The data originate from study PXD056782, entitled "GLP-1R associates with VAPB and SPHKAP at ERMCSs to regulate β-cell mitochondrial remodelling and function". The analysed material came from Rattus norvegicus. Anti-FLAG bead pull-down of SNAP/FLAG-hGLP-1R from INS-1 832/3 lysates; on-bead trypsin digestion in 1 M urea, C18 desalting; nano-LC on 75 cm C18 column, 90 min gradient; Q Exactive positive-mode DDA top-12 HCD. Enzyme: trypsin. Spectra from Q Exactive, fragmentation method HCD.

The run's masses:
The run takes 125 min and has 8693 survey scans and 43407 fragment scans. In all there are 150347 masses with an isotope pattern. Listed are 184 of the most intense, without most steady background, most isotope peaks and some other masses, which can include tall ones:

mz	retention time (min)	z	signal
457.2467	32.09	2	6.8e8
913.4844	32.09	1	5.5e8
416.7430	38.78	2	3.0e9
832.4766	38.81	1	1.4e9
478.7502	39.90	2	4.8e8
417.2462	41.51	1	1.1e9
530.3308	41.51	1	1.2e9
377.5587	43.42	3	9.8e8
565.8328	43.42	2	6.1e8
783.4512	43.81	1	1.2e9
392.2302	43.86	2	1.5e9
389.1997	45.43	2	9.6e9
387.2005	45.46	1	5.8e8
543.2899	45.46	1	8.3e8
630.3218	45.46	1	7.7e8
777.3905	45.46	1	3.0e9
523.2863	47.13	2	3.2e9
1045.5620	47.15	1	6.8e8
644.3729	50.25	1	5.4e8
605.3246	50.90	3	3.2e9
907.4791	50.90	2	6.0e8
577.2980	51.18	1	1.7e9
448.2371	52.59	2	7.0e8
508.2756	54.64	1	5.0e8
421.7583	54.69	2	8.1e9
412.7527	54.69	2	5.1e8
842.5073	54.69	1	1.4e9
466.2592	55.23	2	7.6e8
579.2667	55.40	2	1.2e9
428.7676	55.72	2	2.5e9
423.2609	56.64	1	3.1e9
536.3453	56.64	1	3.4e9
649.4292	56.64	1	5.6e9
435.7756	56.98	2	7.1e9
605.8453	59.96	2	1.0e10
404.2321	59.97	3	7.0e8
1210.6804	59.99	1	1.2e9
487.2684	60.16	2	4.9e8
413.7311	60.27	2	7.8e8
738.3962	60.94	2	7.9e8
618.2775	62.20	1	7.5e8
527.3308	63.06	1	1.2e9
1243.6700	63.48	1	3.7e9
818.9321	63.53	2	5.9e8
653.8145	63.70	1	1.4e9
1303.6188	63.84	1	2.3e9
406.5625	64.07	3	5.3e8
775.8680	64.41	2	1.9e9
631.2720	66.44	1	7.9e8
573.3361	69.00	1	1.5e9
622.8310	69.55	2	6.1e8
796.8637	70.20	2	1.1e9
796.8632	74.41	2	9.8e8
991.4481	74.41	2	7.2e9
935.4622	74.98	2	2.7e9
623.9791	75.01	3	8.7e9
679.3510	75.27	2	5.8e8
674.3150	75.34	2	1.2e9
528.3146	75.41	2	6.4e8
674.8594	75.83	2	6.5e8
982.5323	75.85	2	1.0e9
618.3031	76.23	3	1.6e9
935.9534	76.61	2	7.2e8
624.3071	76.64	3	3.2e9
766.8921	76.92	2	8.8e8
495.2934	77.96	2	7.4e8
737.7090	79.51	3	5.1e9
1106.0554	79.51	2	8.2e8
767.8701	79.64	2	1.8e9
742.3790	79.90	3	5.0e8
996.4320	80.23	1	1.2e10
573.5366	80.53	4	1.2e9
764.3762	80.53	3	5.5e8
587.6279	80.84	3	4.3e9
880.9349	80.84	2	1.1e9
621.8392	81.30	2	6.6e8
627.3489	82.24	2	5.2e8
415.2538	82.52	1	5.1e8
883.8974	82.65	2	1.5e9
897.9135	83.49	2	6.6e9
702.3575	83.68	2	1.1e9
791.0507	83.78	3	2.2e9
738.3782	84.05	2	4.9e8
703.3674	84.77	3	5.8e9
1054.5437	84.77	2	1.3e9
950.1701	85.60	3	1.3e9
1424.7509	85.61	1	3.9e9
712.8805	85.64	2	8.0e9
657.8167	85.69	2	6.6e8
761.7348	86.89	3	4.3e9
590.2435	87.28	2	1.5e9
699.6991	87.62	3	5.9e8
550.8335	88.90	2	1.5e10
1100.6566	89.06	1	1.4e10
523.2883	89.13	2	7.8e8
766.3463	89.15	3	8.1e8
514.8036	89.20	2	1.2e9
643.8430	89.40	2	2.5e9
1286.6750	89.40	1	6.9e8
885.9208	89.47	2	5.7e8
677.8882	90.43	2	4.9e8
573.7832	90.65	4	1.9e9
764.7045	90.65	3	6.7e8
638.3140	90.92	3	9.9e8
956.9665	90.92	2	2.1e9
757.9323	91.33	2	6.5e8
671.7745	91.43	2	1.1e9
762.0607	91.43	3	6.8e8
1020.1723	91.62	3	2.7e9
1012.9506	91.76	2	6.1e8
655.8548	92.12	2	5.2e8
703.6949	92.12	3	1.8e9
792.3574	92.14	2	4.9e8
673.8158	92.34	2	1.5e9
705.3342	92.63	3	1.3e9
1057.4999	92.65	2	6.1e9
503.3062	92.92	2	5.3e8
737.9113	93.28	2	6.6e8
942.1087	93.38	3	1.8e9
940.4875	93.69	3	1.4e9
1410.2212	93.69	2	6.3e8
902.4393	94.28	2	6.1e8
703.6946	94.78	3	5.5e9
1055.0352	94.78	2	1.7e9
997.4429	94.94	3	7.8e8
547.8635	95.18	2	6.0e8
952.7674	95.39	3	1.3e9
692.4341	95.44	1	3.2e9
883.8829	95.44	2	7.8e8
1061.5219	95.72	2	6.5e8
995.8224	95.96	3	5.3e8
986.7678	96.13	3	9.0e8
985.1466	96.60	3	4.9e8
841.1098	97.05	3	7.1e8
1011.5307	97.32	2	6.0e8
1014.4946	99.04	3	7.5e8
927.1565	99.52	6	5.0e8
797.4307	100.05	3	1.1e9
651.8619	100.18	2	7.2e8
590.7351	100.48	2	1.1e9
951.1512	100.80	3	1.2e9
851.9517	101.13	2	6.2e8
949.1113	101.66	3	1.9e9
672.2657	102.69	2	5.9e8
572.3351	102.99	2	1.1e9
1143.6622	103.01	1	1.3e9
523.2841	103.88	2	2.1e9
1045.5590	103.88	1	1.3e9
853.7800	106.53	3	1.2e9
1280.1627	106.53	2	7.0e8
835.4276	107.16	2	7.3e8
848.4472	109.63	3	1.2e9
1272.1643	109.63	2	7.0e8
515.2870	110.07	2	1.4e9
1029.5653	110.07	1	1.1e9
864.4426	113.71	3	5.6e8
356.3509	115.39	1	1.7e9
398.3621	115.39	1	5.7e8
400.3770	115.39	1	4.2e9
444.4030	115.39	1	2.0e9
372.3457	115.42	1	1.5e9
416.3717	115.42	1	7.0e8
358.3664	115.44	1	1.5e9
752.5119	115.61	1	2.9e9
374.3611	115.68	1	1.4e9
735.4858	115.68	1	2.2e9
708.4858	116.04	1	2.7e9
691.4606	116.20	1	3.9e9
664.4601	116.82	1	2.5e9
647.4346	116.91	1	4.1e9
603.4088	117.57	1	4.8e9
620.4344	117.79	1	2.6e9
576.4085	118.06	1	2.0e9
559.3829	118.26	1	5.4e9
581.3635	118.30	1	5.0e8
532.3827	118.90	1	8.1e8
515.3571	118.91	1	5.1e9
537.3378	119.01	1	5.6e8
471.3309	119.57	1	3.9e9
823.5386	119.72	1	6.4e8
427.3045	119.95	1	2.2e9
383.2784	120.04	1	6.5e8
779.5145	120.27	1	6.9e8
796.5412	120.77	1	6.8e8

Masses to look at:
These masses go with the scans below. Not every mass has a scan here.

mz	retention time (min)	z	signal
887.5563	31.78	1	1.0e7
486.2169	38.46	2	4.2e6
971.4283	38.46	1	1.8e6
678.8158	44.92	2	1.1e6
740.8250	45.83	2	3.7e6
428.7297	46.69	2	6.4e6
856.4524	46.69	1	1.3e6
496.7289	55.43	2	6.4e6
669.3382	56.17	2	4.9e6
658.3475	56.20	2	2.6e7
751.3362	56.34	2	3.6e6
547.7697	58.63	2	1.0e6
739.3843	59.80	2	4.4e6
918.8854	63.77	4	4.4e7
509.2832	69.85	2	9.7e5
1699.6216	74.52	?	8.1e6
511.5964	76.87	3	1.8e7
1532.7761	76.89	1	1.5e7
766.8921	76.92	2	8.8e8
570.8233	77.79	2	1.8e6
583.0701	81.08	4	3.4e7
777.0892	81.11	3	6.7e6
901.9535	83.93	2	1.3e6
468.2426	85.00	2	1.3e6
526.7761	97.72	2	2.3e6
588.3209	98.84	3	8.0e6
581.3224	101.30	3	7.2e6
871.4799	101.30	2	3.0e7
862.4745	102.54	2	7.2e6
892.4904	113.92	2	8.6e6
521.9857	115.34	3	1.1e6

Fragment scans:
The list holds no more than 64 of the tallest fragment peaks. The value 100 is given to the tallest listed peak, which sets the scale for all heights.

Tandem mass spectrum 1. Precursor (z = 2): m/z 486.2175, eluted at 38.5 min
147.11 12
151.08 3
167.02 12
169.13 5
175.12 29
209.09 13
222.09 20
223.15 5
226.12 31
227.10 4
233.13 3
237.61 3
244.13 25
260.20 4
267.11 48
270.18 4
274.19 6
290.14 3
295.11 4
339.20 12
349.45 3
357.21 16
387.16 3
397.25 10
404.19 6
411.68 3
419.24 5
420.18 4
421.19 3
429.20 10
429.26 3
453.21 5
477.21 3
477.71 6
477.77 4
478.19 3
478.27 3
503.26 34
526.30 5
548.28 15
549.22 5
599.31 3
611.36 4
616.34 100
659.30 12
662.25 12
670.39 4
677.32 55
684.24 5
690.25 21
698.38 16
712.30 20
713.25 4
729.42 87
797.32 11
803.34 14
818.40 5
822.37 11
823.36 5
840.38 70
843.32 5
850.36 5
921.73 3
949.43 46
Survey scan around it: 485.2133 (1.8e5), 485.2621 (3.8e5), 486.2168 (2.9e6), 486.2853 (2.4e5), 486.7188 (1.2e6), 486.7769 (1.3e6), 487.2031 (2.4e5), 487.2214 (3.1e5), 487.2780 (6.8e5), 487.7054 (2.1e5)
Potential peptides: {"MYEEHLK and a sodium ion in place of a proton (+21.982 Da), position not fixed by the fragments": "high, 90%"}
Peak assignments: y1+ 147.11 | y2+ 260.20 | a2+ 267.11 | b2+ 295.11 | y3+ 397.25 | p-H2O++ 477.21 | p-NH3++ 477.71 | y4+ 548.28 | y5+ 677.32 | y6-H2O+ 822.37 | y6-NH3+ 823.36 | y6+ 840.38

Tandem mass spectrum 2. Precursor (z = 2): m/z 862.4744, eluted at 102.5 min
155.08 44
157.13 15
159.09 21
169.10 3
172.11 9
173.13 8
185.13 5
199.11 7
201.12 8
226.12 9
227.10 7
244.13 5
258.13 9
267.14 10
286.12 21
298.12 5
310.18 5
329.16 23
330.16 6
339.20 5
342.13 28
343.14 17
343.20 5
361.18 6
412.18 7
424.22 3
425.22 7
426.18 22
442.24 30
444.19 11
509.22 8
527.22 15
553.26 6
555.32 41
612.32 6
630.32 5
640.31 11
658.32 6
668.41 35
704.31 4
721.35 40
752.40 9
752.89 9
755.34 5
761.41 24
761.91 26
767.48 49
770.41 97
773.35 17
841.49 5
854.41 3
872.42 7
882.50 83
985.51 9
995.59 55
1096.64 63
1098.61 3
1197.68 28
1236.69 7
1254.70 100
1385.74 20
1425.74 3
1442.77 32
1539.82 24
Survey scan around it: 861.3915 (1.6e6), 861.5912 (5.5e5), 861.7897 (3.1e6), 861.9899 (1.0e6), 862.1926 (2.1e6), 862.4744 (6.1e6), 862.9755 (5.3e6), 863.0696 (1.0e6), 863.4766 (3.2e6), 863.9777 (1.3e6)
Potential peptides: {"ALPGMGTTIDVILIN[Ammonia-loss]GR": "moderate, 70%"}
Peak assignments: int. PG 155.08 | a2+ 157.13 | b2+ 185.13 | int. PGM 286.12 | y3+ 329.16 | int. TID 330.16 | b4+ 339.20 | int. PGMG 343.14 | y4-NH3+ 425.22 | y4+ 442.24 | int. PGMGT 444.19 | y5+ 555.32 | y6+ 668.41 | y15-H2O++ 761.41 | y15-H2O++ isotope 761.91 | y7+ 767.48 | y15++ 770.41 | y8+ 882.50 | y9+ 995.59 | y10+ 1096.64 | y11+ 1197.68 | y12-H2O+ 1236.69 | y12+ 1254.70 | y13+ 1385.74 | y14-NH3+ 1425.74 | y14+ 1442.77 | y15+ 1539.82

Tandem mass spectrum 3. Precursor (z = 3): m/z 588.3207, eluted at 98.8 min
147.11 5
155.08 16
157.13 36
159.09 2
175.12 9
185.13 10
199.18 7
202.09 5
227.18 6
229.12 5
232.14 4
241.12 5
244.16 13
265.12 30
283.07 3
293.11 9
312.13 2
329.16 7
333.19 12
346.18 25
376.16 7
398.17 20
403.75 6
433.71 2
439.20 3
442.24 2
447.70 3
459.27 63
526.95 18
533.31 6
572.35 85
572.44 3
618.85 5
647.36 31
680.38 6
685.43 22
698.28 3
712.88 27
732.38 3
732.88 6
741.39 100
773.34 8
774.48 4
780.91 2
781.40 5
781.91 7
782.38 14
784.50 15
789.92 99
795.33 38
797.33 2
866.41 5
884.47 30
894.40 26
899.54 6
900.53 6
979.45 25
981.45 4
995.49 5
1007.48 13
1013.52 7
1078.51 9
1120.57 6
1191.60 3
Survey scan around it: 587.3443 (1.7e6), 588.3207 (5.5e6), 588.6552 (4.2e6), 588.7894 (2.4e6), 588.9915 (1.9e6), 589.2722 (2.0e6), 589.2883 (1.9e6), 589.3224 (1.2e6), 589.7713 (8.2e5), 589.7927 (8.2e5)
Potential peptides: {"ALPGMGTTIDVILINGR, carrying a sodium ion in place of a proton (+21.982 Da) at an undetermined site": "high, 90%"}
Peak assignments: int. PG 155.08 | a2+ 157.13 | y1+ 175.12 | b2+ 185.13 | int. IL-CO 199.18 | int. IL 227.18 | y2+ 232.14 | y3-NH3+ 329.16 | y3+ 346.18 | y4-NH3+ 442.24 | y4+ 459.27 | y15+++ 526.95 | y5+ 572.35 | y11++ 618.85 | y12++ 647.36 | y6+ 685.43 | y13++ 712.88 | y14-H2O++ 732.38 | y14-NH3++ 732.88 | y14++ 741.39 | y15-H2O++ 780.91 | y15-NH3++ 781.40 | y15-NH3++ isotope 781.91 | y7+ 784.50 | y15++ 789.92 | b10+ 979.45 | b11+ 1078.51 | b12+ 1191.60

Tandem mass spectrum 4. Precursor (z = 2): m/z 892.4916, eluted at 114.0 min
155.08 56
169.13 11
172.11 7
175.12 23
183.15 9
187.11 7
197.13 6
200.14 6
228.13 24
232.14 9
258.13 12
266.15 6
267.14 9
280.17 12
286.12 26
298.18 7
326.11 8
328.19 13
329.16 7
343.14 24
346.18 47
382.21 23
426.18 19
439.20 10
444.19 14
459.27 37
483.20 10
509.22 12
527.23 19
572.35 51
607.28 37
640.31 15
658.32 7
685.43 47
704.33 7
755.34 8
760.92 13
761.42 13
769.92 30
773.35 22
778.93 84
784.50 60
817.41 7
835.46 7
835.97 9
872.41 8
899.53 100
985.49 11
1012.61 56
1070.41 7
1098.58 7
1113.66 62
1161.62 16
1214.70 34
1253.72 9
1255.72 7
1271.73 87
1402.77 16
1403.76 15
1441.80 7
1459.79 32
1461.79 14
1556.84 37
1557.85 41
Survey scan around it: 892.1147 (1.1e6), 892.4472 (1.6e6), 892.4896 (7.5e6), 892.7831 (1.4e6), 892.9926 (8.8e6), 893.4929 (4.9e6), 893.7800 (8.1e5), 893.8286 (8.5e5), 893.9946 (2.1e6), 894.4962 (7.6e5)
Relative to scan 3, the neutral mass is about 21.03 Da heavier. Shared peaks include scan 3's y1+, y2+, y3+, y4+, y5+, y6+ and y7+.
Potential peptides: {"[Carbamyl]-ALPGMGTTIDVILINGR": "high, 85%"}
Peak assignments: int. PG 155.08 | y1+ 175.12 | a2+ 200.14 | b2+ 228.13 | y2+ 232.14 | int. PGM 286.12 | int. IDV 328.19 | y3-NH3+ 329.16 | int. PGMG 343.14 | y3+ 346.18 | b4+ 382.21 | int. PGMGT 444.19 | y4+ 459.27 | y5+ 572.35 | y6+ 685.43 | y15-H2O++ 769.92 | y15++ 778.93 | y7+ 784.50 | y8+ 899.53 | y9+ 1012.61 | y10+ 1113.66 | y11+ 1214.70 | y12-H2O+ 1253.72 | y12+ 1271.73 | y13+ 1402.77 | y14+ 1459.79 | y15+ 1556.84 | y15+ isotope 1557.85

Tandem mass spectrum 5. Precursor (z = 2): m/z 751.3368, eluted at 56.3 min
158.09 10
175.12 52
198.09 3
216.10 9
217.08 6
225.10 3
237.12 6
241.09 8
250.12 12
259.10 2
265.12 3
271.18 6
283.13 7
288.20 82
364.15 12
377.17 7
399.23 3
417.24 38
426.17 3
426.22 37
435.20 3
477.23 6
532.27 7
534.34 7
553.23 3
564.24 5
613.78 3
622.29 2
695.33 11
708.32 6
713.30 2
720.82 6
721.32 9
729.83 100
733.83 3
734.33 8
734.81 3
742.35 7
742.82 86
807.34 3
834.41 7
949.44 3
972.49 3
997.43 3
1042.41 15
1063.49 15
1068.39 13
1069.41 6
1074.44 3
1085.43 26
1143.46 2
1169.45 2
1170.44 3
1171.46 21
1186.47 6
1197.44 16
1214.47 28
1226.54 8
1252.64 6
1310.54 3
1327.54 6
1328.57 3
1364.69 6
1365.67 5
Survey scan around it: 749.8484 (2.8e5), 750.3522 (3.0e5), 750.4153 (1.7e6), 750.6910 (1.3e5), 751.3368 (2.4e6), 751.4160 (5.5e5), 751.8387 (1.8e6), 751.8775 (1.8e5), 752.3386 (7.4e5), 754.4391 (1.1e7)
Potential peptides: {"[Carbamyl]-TNYNDRYDEIR": "high, 90%"}
Peak assignments: y1-NH3+ 158.09 | y1+ 175.12 | b2-H2O+ 241.09 | b2+ 259.10 | y2-NH3+ 271.18 | y2+ 288.20 | y3-H2O+ 399.23 | y3+ 417.24 | y6++ 426.22 | int. DRY 435.20 | y4+ 532.27 | int. RYDE 564.24 | y9++ 622.29 | y5+ 695.33 | p-NH3++ 742.82 | b6+ 807.34 | y6-NH3+ 834.41 | y7-NH3+ 949.44 | y8-NH3+ 1063.49 | b8+ 1085.43 | a9+ 1186.47 | b9-NH3+ 1197.44 | b9+ 1214.47 | y9-NH3+ 1226.54 | b10+ 1327.54

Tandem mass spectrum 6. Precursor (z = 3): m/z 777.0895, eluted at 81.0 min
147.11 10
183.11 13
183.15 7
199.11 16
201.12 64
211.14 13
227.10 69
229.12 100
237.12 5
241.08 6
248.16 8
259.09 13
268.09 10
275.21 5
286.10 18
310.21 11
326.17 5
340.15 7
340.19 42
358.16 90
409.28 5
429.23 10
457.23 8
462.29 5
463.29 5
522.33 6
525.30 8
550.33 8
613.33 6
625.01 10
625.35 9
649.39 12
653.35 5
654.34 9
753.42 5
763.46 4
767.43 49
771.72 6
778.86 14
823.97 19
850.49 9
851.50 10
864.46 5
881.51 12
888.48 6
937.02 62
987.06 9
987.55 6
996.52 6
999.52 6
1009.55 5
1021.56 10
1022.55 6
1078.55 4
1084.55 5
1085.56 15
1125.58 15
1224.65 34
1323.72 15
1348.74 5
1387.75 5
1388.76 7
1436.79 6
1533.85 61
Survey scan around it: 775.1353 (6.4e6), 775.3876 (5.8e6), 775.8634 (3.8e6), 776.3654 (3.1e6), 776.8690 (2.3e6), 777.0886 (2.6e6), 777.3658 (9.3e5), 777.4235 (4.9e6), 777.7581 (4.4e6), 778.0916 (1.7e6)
Potential peptides: {"VEEVPELPLVVEDKVESYKK": "very high, 99%"}
Peak assignments: y1+ 147.11 | int. LP-CO 183.15 | int. PE-CO 199.11 | a2+ 201.12 | int. LP 211.14 | int. PE 227.10 | b2+ 229.12 | int. EE-H2O 241.08 | int. EE 259.09 | y2+ 275.21 | int. PLV 310.21 | int. EVP 326.17 | b3-H2O+ 340.15 | int. PEL 340.19 | b3+ 358.16 | int. PLVV 409.28 | a4+ 429.23 | b4+ 457.23 | y4+ 525.30 | int. PELPLV 649.39 | y11-H2O++ 653.35 | y5+ 654.34 | y6+ 753.42 | y13++ 767.43 | y14++ 823.97 | y7+ 881.51 | y16++ 937.02 | y9+ 1125.58 | y10+ 1224.65 | y11+ 1323.72 | y12+ 1436.79 | y13+ 1533.85
Probably co-isolated: DSTYSM[Oxidation]SSTLTLTK [z=2] - y2+ 248.16 | y4+ 462.29 | y7+ 763.46 | y8+ 850.49 | y10+ 1084.55

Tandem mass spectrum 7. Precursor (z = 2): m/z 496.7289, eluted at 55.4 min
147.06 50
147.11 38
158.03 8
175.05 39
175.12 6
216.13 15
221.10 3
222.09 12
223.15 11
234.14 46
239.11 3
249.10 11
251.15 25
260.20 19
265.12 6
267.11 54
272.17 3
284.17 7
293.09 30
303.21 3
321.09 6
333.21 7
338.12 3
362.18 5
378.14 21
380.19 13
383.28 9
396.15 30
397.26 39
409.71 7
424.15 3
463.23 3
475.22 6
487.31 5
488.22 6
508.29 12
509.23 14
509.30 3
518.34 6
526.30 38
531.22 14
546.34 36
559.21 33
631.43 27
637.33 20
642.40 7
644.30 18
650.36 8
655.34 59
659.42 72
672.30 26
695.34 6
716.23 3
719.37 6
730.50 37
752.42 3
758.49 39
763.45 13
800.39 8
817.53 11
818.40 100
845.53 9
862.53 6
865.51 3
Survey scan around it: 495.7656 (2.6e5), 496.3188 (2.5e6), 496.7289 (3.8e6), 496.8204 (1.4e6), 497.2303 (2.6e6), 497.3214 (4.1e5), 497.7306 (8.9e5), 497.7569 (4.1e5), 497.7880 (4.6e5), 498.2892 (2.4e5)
Relative to scan 1, the neutral mass is about 21.02 Da heavier. Shared peaks include scan 1's y1+, y2+ and y3+.
Potential peptides: {"[Carbamyl]-MYEEHLK": "high, 85%"}
Peak assignments: a1+ 147.06 | y1+ 147.11 | b1+ 175.05 | y2+ 260.20 | b2+ 338.12 | int. EHL-H2O 362.18 | int. EEH-H2O 378.14 | int. EHL 380.19 | int. EEH 396.15 | y3+ 397.26 | y6++ 409.71 | p-NH3++ 488.22 | y4-H2O+ 508.29 | int. EEHL 509.23 | y4+ 526.30 | int. YEEH 559.21 | y5-H2O+ 637.33 | y5+ 655.34 | y6-H2O+ 800.39 | y6+ 818.40

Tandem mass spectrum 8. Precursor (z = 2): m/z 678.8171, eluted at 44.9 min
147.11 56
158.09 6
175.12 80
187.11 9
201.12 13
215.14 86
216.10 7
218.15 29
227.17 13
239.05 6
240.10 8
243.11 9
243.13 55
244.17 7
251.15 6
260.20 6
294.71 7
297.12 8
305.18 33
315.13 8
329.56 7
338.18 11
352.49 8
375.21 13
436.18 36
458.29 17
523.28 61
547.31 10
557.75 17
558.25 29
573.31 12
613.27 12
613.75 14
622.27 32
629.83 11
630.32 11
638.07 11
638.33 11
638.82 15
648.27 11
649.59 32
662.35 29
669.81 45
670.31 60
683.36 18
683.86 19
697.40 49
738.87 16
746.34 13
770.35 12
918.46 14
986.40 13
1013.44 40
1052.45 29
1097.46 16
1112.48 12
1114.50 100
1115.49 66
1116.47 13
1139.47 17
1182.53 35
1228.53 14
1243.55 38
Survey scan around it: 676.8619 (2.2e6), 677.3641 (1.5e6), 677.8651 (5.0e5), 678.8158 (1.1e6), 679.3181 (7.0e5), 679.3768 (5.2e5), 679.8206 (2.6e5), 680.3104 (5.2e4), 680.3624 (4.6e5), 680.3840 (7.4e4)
Potential peptides: {"IETNENSLESAK and a sodium ion in place of a proton (+21.982 Da), position not fixed by the fragments": "high, 90%"}
Peak assignments: y1+ 147.11 | y2-NH3+ 201.12 | a2+ 215.14 | int. TN 216.10 | y2+ 218.15 | b2+ 243.13 | y3+ 305.18 | y5+ 547.31 | y10++ 557.75 | y11-H2O++ 613.27 | y11-NH3++ 613.75 | y11++ 622.27 | p-H2O++ 669.81 | p-NH3++ 670.31 | y9+ 1013.44 | b9+ 1052.45 | y10-NH3+ 1097.46 | y10+ 1114.50 | b10+ 1139.47 | y11+ 1243.55

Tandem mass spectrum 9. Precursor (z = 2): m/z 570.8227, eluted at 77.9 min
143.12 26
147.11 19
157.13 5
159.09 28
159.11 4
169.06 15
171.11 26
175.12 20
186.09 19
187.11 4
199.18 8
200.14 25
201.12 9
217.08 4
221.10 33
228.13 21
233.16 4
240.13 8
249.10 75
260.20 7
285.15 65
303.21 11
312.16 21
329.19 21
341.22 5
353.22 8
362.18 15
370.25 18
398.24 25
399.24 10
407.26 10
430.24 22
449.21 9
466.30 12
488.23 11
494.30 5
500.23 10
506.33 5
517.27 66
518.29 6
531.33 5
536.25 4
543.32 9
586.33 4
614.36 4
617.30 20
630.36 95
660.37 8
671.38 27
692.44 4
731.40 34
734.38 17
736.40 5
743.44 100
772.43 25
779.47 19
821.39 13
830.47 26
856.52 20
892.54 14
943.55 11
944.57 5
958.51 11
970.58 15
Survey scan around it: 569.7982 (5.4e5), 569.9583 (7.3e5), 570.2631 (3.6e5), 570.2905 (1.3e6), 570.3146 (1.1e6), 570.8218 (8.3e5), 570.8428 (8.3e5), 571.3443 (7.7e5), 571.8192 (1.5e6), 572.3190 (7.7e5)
Potential peptides: {"[Gln->pyro-Glu]-QHLSSVVFIK": "very high, 99%"}
Peak assignments: y1+ 147.11 | a2+ 221.10 | b2+ 249.10 | y2+ 260.20 | b3+ 362.18 | y3+ 407.26 | b4+ 449.21 | y4+ 506.33 | b5+ 536.25 | b6-H2O+ 617.30 | y6+ 692.44 | b7+ 734.38 | y7+ 779.47 | y8+ 892.54
Probably co-isolated: GQFSTDELVAEVEKR [z=3] - y1+ 175.12 | b2+ 186.09 | y2+ 303.21 | y4+ 531.33 | y5+ 660.37 | y6+ 731.40 | y7+ 830.47 | y8+ 943.55

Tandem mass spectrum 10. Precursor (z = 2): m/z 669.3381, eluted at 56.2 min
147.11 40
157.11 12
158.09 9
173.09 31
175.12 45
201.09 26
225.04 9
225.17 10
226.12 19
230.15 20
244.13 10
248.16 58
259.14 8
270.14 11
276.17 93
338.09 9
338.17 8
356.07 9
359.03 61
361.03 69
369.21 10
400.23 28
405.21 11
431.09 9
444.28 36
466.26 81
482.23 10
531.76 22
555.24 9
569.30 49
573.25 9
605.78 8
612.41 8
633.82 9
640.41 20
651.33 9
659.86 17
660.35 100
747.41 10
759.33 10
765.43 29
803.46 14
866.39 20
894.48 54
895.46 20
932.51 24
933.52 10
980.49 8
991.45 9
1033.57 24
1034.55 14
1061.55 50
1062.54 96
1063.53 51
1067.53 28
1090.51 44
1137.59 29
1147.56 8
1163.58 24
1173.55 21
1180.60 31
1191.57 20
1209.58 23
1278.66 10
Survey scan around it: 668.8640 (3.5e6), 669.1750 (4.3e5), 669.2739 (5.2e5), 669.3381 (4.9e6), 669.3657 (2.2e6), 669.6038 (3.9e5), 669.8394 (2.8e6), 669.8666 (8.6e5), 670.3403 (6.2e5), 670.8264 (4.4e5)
Potential peptides: no peptide assigned

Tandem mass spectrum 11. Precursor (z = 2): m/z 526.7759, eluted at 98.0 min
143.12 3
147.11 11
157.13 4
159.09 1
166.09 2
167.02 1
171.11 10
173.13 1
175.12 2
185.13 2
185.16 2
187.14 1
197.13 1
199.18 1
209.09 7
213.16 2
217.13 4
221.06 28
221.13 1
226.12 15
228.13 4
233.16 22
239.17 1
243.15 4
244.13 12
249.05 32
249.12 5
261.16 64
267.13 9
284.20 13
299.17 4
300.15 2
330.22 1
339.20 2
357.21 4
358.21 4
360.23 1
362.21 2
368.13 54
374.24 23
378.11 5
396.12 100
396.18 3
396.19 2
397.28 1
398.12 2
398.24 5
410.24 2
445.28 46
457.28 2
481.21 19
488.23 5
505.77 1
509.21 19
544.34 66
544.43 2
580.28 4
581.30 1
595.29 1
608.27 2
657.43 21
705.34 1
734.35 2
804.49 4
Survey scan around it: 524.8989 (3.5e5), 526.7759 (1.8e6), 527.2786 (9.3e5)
Potential peptides: {"C[Trioxidation]PFIVALNK": "high, 85%"}
Peak assignments: int. VA-CO 143.12 | y1+ 147.11 | int. AL-CO 157.13 | int. VA 171.11 | int. AL 185.13 | int. IV-CO 185.16 | int. IV 213.16 | a2+ 221.06 | int. LN 228.13 | y2-H2O+ 243.15 | y2-NH3+ 244.13 | b2+ 249.05 | y2+ 261.16 | int. IVA 284.20 | int. ALN 299.17 | y3-NH3+ 357.21 | int. PFI 358.21 | int. FIV 360.23 | a3+ 368.13 | y3+ 374.24 | b3-H2O+ 378.11 | b3+ 396.12 | int. IVAL 397.28 | int. VALN 398.24 | y4+ 445.28 | int. PFIV 457.28 | a4+ 481.21 | b4+ 509.21 | y5+ 544.34 | a5+ 580.28 | b5+ 608.27 | y6+ 657.43 | y7+ 804.49

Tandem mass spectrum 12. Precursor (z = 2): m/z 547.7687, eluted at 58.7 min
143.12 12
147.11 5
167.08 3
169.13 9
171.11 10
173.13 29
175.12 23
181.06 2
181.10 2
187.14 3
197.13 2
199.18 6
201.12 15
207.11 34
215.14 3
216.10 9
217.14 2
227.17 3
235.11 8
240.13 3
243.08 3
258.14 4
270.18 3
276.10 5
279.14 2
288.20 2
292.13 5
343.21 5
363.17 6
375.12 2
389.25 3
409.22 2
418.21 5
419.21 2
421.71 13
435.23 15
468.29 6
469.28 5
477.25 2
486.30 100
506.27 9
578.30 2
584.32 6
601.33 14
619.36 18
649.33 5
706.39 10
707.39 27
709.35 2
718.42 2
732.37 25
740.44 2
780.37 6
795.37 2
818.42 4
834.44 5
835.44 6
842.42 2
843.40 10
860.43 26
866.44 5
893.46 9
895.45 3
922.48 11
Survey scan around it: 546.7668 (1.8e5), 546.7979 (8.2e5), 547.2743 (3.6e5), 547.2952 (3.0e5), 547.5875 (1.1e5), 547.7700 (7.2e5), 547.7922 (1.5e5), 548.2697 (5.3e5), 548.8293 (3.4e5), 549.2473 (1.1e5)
Potential peptides: {"AYQMDPTLR": "very high, 99%"}
Peak assignments: y1+ 175.12 | int. TL-CO 187.14 | int. TL-H2O 197.13 | a2+ 207.11 | int. TL 215.14 | b2+ 235.11 | y2+ 288.20 | int. YQ 292.13 | b3+ 363.17 | y3+ 389.25 | y7-H2O++ 421.71 | y4-H2O+ 468.29 | y4-NH3+ 469.28 | y4+ 486.30 | y5+ 601.33 | y6+ 732.37 | y7-H2O+ 842.42 | y7-NH3+ 843.40 | y7+ 860.43

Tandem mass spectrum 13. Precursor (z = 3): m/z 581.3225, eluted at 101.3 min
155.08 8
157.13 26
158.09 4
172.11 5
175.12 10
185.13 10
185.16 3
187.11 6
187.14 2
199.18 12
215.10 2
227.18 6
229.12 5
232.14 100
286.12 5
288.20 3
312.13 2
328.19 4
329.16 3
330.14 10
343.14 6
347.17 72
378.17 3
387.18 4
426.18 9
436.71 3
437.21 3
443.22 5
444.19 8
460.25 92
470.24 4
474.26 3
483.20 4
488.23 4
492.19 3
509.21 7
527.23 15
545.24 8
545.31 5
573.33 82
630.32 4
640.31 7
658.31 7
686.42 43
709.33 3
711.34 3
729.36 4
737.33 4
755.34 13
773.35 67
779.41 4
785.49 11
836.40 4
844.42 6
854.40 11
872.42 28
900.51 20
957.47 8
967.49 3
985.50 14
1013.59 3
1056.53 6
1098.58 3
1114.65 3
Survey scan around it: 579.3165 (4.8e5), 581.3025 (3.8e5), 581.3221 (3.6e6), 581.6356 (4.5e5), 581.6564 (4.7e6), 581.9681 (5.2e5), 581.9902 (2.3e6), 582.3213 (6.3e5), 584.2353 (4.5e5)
Relative to scan 3, this peptide measures about 20.99 Da lighter. Shared peaks include scan 3's b2+, y1+ and y2+. Shifted by that mass, divided by the ion's charge: scan 3's y15++ to 779.41.
Potential peptides: {"ALPGMGTTIDVILIN[Deamidated]GR": "very high, 99%"}
Peak assignments: int. PG 155.08 | a2+ 157.13 | y1-NH3+ 158.09 | y1+ 175.12 | b2+ 185.13 | int. IL-CO 199.18 | int. IL 227.18 | int. ID 229.12 | y2+ 232.14 | int. PGM 286.12 | int. IDV 328.19 | y3-H2O+ 329.16 | int. PGMG 343.14 | y3+ 347.17 | y4-NH3+ 443.22 | y4+ 460.25 | int. PGMGTT 545.24 | y5+ 573.33 | y6+ 686.42 | b8-H2O+ 711.34 | b8+ 729.36 | y15++ 779.41 | y7+ 785.49 | y8+ 900.51 | b10+ 957.47 | y9+ 1013.59 | b11+ 1056.53 | y10+ 1114.65

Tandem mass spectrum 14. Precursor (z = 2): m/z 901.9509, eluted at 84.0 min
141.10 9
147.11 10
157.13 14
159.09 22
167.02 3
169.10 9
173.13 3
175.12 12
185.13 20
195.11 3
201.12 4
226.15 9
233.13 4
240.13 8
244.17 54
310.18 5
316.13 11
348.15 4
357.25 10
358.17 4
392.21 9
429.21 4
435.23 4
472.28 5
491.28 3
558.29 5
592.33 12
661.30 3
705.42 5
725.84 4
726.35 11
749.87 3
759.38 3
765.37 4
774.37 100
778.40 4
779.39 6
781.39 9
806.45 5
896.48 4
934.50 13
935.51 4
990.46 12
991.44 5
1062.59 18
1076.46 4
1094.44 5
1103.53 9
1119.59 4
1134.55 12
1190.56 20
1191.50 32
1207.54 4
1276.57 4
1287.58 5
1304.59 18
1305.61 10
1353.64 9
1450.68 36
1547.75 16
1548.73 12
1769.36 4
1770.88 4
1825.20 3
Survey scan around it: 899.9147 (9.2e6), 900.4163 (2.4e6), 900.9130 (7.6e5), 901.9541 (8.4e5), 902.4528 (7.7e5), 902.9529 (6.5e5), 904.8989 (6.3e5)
Potential peptides: {"AIAPPYSLCQTGEDLPK": "very high, 99%"}
Peak assignments: int. AP-CO 141.10 | y1+ 147.11 | a2+ 157.13 | int. AP 169.10 | int. SL-CO 173.13 | b2+ 185.13 | int. PP 195.11 | int. SL 201.12 | y2-H2O+ 226.15 | y2+ 244.17 | int. PYS 348.15 | y3+ 357.25 | int. PPY 358.17 | int. APPY 429.21 | y4+ 472.28 | int. PPYSL 558.29 | int. PPYSLC 661.30 | y13++ 725.84 | y7+ 759.38 | y14-H2O++ 765.37 | y14++ 774.37 | y9+ 990.46 | y10+ 1103.53 | y11+ 1190.56 | y12+ 1353.64 | y13+ 1450.68 | y14+ 1547.75

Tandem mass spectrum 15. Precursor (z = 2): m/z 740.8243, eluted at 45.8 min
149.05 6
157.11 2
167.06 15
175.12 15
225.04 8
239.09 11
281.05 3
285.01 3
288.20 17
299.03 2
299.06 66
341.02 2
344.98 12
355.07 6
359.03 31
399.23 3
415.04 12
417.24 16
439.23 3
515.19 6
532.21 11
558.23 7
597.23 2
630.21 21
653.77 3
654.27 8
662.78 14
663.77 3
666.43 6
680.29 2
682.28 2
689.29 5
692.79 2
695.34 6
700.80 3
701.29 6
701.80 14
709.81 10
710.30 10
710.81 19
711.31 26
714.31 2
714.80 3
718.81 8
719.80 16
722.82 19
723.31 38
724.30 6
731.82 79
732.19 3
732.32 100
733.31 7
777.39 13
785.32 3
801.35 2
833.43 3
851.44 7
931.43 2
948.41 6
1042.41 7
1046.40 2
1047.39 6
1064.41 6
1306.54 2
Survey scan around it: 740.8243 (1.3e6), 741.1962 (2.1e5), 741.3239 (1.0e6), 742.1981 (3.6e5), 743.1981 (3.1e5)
Against scan 5, the neutral mass is about 21.03 Da lighter. Shared peaks include that scan's y1+, y2+, y3+ and y5+. Shifted by that mass: that scan's b8+ to 1064.41, b10+ to 1306.54.
Potential peptides: {"TNYNDRYDEIR with a sodium ion in place of a proton (+21.982 Da) (unlocalised)": "high, 90%"}
Peak assignments: y1-H2O+ 157.11 | y1+ 175.12 | y2+ 288.20 | y3-H2O+ 399.23 | y3+ 417.24 | b9++ 597.23 | b5+ 630.21 | b10++ 653.77 | y5+ 695.34 | p-H2O++ 731.82 | p-NH3++ 732.32 | y6-H2O+ 833.43 | y6+ 851.44 | b8-H2O+ 1046.40 | b8-NH3+ 1047.39 | b8+ 1064.41 | b10+ 1306.54

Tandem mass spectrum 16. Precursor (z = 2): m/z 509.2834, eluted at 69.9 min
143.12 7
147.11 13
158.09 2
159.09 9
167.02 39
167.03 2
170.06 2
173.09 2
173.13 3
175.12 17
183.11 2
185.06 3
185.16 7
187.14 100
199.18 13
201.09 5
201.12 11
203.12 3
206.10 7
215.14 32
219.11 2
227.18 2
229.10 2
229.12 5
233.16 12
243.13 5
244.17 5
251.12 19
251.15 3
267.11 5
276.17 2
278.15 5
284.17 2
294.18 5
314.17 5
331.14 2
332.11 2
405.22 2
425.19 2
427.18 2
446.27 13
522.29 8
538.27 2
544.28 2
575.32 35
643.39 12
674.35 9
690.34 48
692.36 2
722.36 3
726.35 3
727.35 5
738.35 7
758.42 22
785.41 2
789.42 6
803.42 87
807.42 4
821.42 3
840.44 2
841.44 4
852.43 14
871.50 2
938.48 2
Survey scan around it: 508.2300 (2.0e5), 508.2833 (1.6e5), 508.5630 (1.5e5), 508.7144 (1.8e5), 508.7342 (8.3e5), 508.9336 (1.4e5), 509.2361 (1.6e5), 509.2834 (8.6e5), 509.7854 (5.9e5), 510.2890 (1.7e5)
Potential peptides: {"TLLDESLAR": "very high, 98%"}
Peak assignments: y1-NH3+ 158.09 | int. SL-CO 173.13 | y1+ 175.12 | int. SL-H2O 183.11 | a2+ 187.14 | int. LL-CO 199.18 | int. SL 201.12 | b2+ 215.14 | int. LL 227.18 | int. LD 229.12 | int. DES 332.11 | y4+ 446.27 | y5+ 575.32 | y6+ 690.34 | y7-H2O+ 785.41 | y7+ 803.42

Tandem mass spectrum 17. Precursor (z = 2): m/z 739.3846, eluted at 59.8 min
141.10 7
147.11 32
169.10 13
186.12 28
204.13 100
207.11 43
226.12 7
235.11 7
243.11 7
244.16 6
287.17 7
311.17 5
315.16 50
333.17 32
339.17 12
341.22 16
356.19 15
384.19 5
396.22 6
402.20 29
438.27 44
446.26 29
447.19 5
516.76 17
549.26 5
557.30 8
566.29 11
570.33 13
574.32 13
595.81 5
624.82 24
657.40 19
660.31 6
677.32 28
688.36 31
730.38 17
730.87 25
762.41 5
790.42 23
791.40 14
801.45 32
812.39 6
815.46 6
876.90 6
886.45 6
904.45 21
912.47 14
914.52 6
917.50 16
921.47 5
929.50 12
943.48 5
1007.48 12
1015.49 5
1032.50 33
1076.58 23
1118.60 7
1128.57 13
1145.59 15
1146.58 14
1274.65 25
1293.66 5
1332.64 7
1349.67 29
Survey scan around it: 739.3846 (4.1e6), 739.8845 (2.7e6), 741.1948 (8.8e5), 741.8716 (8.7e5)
Potential peptides: {"KGTDFQLNQLQ[Deamidated]GK": "very high, 99%"}
Peak assignments: y1+ 147.11 | b2-NH3+ 169.10 | b2+ 186.12 | y2+ 204.13 | int. NQ 243.11 | b3+ 287.17 | y3-H2O+ 315.16 | y3+ 333.17 | b6++ 339.17 | int. QLN 356.19 | b4-H2O+ 384.19 | b4+ 402.20 | y4+ 446.26 | b9++ 516.76 | b5+ 549.26 | y5-NH3+ 557.30 | y5+ 574.32 | b6-NH3+ 660.31 | b6+ 677.32 | y6+ 688.36 | p-H2O++ 730.38 | p-NH3++ 730.87 | a7+ 762.41 | b7+ 790.42 | y7+ 801.45 | b8-H2O+ 886.45 | b8+ 904.45 | y8-NH3+ 912.47 | y8+ 929.50 | b9-NH3+ 1015.49 | b9+ 1032.50 | y9+ 1076.58 | b10-NH3+ 1128.57 | b10+ 1145.59 | b11+ 1274.65 | y12-NH3+ 1332.64 | y12+ 1349.67

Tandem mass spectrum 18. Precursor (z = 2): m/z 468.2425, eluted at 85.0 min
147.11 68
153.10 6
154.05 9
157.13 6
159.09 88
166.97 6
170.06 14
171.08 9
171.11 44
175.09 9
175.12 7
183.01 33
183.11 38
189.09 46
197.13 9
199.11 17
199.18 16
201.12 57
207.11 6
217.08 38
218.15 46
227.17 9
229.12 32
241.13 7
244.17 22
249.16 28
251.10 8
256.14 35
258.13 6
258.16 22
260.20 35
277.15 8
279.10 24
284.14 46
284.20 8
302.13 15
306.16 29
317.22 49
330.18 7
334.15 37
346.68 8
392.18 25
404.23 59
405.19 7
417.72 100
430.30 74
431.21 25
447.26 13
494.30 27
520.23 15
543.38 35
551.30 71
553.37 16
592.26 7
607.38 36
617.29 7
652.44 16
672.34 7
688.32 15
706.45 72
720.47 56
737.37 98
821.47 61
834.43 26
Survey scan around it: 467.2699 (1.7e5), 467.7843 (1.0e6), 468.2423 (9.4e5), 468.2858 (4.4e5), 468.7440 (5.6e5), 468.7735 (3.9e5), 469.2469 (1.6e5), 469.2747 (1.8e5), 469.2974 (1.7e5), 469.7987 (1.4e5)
Potential peptides: {"TPWFWAK": "very high, 99%"}
Peak assignments: y1+ 147.11 | imm. W 159.09 | a2+ 171.11 | b2+ 199.11 | y2-NH3+ 201.12 | y2+ 218.15 | y3+ 404.23 | y6++ 417.72 | int. PWF 431.21 | int. WFW 520.23 | y4+ 551.30 | int. PWFW 617.29 | int. PWFWA 688.32 | y5+ 737.37 | y6+ 834.43

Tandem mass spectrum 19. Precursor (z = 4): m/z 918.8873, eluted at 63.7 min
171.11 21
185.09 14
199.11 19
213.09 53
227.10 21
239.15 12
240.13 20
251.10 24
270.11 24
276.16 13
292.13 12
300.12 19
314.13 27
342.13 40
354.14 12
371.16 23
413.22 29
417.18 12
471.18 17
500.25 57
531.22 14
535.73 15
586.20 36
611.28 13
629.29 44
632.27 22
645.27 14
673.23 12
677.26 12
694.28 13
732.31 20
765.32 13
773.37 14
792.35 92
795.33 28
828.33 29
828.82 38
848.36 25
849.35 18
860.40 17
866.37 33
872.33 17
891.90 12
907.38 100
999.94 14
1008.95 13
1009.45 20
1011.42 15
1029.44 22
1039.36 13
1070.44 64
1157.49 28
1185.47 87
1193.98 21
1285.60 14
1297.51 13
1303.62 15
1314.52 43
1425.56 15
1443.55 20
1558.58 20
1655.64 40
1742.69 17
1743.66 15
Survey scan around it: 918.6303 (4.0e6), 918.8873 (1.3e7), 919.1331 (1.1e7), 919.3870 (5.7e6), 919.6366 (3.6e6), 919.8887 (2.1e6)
Potential peptides: {"TPGDFNYAYQKPESTTESPDEEDYDYESHEK via the M+1 peak": "very high, 99%"}
Peak assignments: a2+ 171.11 | int. SP 185.09 | b2+ 199.11 | int. PD 213.09 | int. PE 227.10 | int. PGD 270.11 | y2+ 276.16 | int. YQ 292.13 | int. SPD 300.12 | int. PES 314.13 | int. PDE 342.13 | int. ESH 354.14 | b4+ 371.16 | y3+ 413.22 | int. PGDF 417.18 | int. PDEE 471.18 | y4+ 500.25 | int. PGDFN 531.22 | y8++ 535.73 | int. PDEED 586.20 | y5-H2O+ 611.28 | y5+ 629.29 | b6+ 632.27 | int. PESTTE 645.27 | int. PGDFNY 694.28 | y6+ 792.35 | b7+ 795.33 | y13++ 828.33 | y13++ isotope 828.82 | b8-H2O+ 848.36 | b8-NH3+ 849.35 | b8+ 866.37 | b16-H2O++ 891.90 | y7+ 907.38 | b18-H2O++ 999.94 | b18++ 1008.95 | b9-H2O+ 1011.42 | b9+ 1029.44 | y8+ 1070.44 | b10+ 1157.49 | y9+ 1185.47 | y20++ 1193.98 | b11+ 1285.60 | y10-NH3+ 1297.51 | y10+ 1314.52 | y11-H2O+ 1425.56 | y11+ 1443.55 | y12+ 1558.58 | y13+ 1655.64 | y14+ 1742.69

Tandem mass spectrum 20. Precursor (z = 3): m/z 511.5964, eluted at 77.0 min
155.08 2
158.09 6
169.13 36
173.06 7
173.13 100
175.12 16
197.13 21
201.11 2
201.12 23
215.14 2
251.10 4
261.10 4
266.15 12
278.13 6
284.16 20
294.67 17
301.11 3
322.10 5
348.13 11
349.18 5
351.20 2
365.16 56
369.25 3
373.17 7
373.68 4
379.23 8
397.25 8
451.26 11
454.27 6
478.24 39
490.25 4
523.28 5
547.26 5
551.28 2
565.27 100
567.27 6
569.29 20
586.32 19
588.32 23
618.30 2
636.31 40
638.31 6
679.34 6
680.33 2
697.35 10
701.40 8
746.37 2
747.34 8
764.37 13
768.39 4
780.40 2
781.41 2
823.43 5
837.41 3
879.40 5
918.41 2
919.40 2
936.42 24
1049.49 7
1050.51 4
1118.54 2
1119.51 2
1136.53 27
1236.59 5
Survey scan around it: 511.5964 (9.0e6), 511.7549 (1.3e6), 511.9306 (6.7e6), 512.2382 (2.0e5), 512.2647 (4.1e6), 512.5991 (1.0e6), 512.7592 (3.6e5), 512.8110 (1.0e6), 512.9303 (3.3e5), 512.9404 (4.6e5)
Potential peptides: {"SLPVSLGDQASISCR": "very high, 99%"}
Peak assignments: y1-NH3+ 158.09 | int. PV-CO 169.13 | int. GD 173.06 | a2+ 173.13 | y1+ 175.12 | int. PV 197.13 | b2+ 201.12 | y2-NH3+ 261.10 | int. PVS-H2O 266.15 | y2+ 278.13 | int. PVS 284.16 | int. GDQ 301.11 | y3-NH3+ 348.13 | y3+ 365.16 | a4+ 369.25 | int. SLGD 373.17 | y7-H2O++ 373.68 | b4-H2O+ 379.23 | b4+ 397.25 | int. PVSLG 454.27 | y4+ 478.24 | y5-H2O+ 547.26 | y5+ 565.27 | int. PVSLGD 569.29 | y12++ 618.30 | y6+ 636.31 | y7-NH3+ 747.34 | y7+ 764.37 | y8+ 879.40 | y9-H2O+ 918.41 | y9-NH3+ 919.40 | y9+ 936.42 | y10+ 1049.49 | y11-NH3+ 1119.51 | y11+ 1136.53

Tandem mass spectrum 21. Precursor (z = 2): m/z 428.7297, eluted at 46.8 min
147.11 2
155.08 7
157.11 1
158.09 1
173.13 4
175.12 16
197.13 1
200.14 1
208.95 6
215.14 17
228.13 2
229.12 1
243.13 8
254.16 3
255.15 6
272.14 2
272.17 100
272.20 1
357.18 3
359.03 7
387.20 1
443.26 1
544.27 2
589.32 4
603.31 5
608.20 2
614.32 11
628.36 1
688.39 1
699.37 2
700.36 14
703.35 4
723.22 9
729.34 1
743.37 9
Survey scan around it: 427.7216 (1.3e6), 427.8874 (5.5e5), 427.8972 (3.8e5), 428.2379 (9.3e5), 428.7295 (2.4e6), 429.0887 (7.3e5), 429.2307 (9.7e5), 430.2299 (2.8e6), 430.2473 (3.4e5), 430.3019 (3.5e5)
Potential peptides: {"IENLDPR": "very high, 99%"}
Peak assignments: y1-H2O+ 157.11 | y1-NH3+ 158.09 | y1+ 175.12 | int. NL-CO 200.14 | a2+ 215.14 | int. NL 228.13 | int. LD 229.12 | b2+ 243.13 | y2-H2O+ 254.16 | y2-NH3+ 255.15 | y2+ 272.17 | b3+ 357.18 | y3+ 387.20 | y5+ 614.32 | y6+ 743.37

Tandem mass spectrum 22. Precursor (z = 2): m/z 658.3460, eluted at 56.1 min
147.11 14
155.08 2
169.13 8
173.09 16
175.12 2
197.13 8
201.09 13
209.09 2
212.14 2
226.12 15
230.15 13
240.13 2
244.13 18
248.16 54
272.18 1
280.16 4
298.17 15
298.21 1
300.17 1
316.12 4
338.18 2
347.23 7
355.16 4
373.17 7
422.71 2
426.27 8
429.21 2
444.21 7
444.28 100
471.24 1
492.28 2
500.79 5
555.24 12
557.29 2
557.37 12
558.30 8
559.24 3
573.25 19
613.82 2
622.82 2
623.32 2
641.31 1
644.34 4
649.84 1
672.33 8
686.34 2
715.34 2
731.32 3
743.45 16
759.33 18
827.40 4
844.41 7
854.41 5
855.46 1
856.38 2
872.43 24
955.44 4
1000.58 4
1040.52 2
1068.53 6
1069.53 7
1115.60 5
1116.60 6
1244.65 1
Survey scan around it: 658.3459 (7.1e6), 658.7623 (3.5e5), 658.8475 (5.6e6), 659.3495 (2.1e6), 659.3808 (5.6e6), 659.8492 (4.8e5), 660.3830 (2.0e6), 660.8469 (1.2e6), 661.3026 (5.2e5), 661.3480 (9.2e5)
Potential peptides: {"AEDKEWIPVTK": "very high, 99%"}
Peak assignments: y1+ 147.11 | int. PV-CO 169.13 | a2+ 173.09 | int. PV 197.13 | b2+ 201.09 | y2-H2O+ 230.15 | int. DK 244.13 | y2+ 248.16 | int. WI-CO 272.18 | int. PVT-H2O 280.16 | int. PVT 298.17 | int. WI 300.17 | b3+ 316.12 | y3+ 347.23 | int. EDK-H2O 355.16 | int. EDK 373.17 | y4-H2O+ 426.27 | int. EWI 429.21 | b4+ 444.21 | y4+ 444.28 | y8-NH3++ 492.28 | y8++ 500.79 | b5-H2O+ 555.24 | y9++ 558.30 | int. DKEW 559.24 | b5+ 573.25 | y10-H2O++ 613.82 | y10++ 622.82 | p-NH3++ 649.84 | y6+ 743.45 | b6+ 759.33 | b7-H2O+ 854.41 | y7-NH3+ 855.46 | y8+ 1000.58 | b9+ 1068.53 | b9+ isotope 1069.53 | y9+ 1115.60 | y9+ isotope 1116.60 | y10+ 1244.65

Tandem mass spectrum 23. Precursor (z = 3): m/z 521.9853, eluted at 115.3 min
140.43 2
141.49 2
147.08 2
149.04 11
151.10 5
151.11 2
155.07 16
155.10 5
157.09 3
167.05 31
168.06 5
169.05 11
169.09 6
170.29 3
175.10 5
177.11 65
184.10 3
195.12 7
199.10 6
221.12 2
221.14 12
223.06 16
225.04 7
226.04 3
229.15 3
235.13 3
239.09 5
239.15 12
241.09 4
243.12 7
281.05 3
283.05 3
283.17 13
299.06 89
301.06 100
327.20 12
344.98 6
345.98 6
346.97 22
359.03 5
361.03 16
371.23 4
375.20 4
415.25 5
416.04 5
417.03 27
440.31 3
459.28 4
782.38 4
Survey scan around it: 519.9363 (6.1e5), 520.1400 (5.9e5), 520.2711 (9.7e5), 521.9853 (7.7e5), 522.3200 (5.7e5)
Potential peptides: unidentified

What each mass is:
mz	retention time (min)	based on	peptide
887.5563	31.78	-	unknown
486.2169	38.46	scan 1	MYEEHLK plus a sodium ion in place of a proton (+21.982 Da), site not determined
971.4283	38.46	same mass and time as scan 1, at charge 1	MYEEHLK, carrying a sodium ion in place of a proton (+21.982 Da) at an undetermined site
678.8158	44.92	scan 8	IETNENSLESAK with a sodium ion in place of a proton (+21.982 Da); the site is not settled
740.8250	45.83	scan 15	TNYNDRYDEIR and a sodium ion in place of a proton (+21.982 Da), position not fixed by the fragments
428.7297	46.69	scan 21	IENLDPR
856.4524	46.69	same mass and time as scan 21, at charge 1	IENLDPR
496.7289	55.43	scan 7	[Carbamyl]-MYEEHLK
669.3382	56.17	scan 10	unknown
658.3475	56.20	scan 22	AEDKEWIPVTK
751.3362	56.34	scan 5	[Carbamyl]-TNYNDRYDEIR
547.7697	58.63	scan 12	AYQMDPTLR
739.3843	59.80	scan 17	KGTDFQLNQLQ[Deamidated]GK
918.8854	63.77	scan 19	TPGDFNYAYQKPESTTESPDEEDYDYESHEK via the M+1 peak
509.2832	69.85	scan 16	TLLDESLAR
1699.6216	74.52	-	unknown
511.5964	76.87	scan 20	SLPVSLGDQASISCR
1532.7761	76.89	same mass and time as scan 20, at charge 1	SLPVSLGDQASISCR
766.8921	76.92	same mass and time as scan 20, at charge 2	SLPVSLGDQASISCR
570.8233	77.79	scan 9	[Gln->pyro-Glu]-QHLSSVVFIK
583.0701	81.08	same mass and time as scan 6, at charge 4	VEEVPELPLVVEDKVESYKK
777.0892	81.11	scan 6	VEEVPELPLVVEDKVESYKK
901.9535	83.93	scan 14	AIAPPYSLCQTGEDLPK
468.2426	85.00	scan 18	TPWFWAK
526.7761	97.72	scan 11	C[Trioxidation]PFIVALNK
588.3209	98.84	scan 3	ALPGMGTTIDVILINGR plus a sodium ion in place of a proton (+21.982 Da), site not determined
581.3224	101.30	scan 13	ALPGMGTTIDVILIN[Deamidated]GR
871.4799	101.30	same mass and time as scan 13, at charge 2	ALPGMGTTIDVILIN[Deamidated]GR
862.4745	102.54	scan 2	ALPGMGTTIDVILIN[Ammonia-loss]GR (uncertain)
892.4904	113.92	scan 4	[Carbamyl]-ALPGMGTTIDVILINGR
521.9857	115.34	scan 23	unknown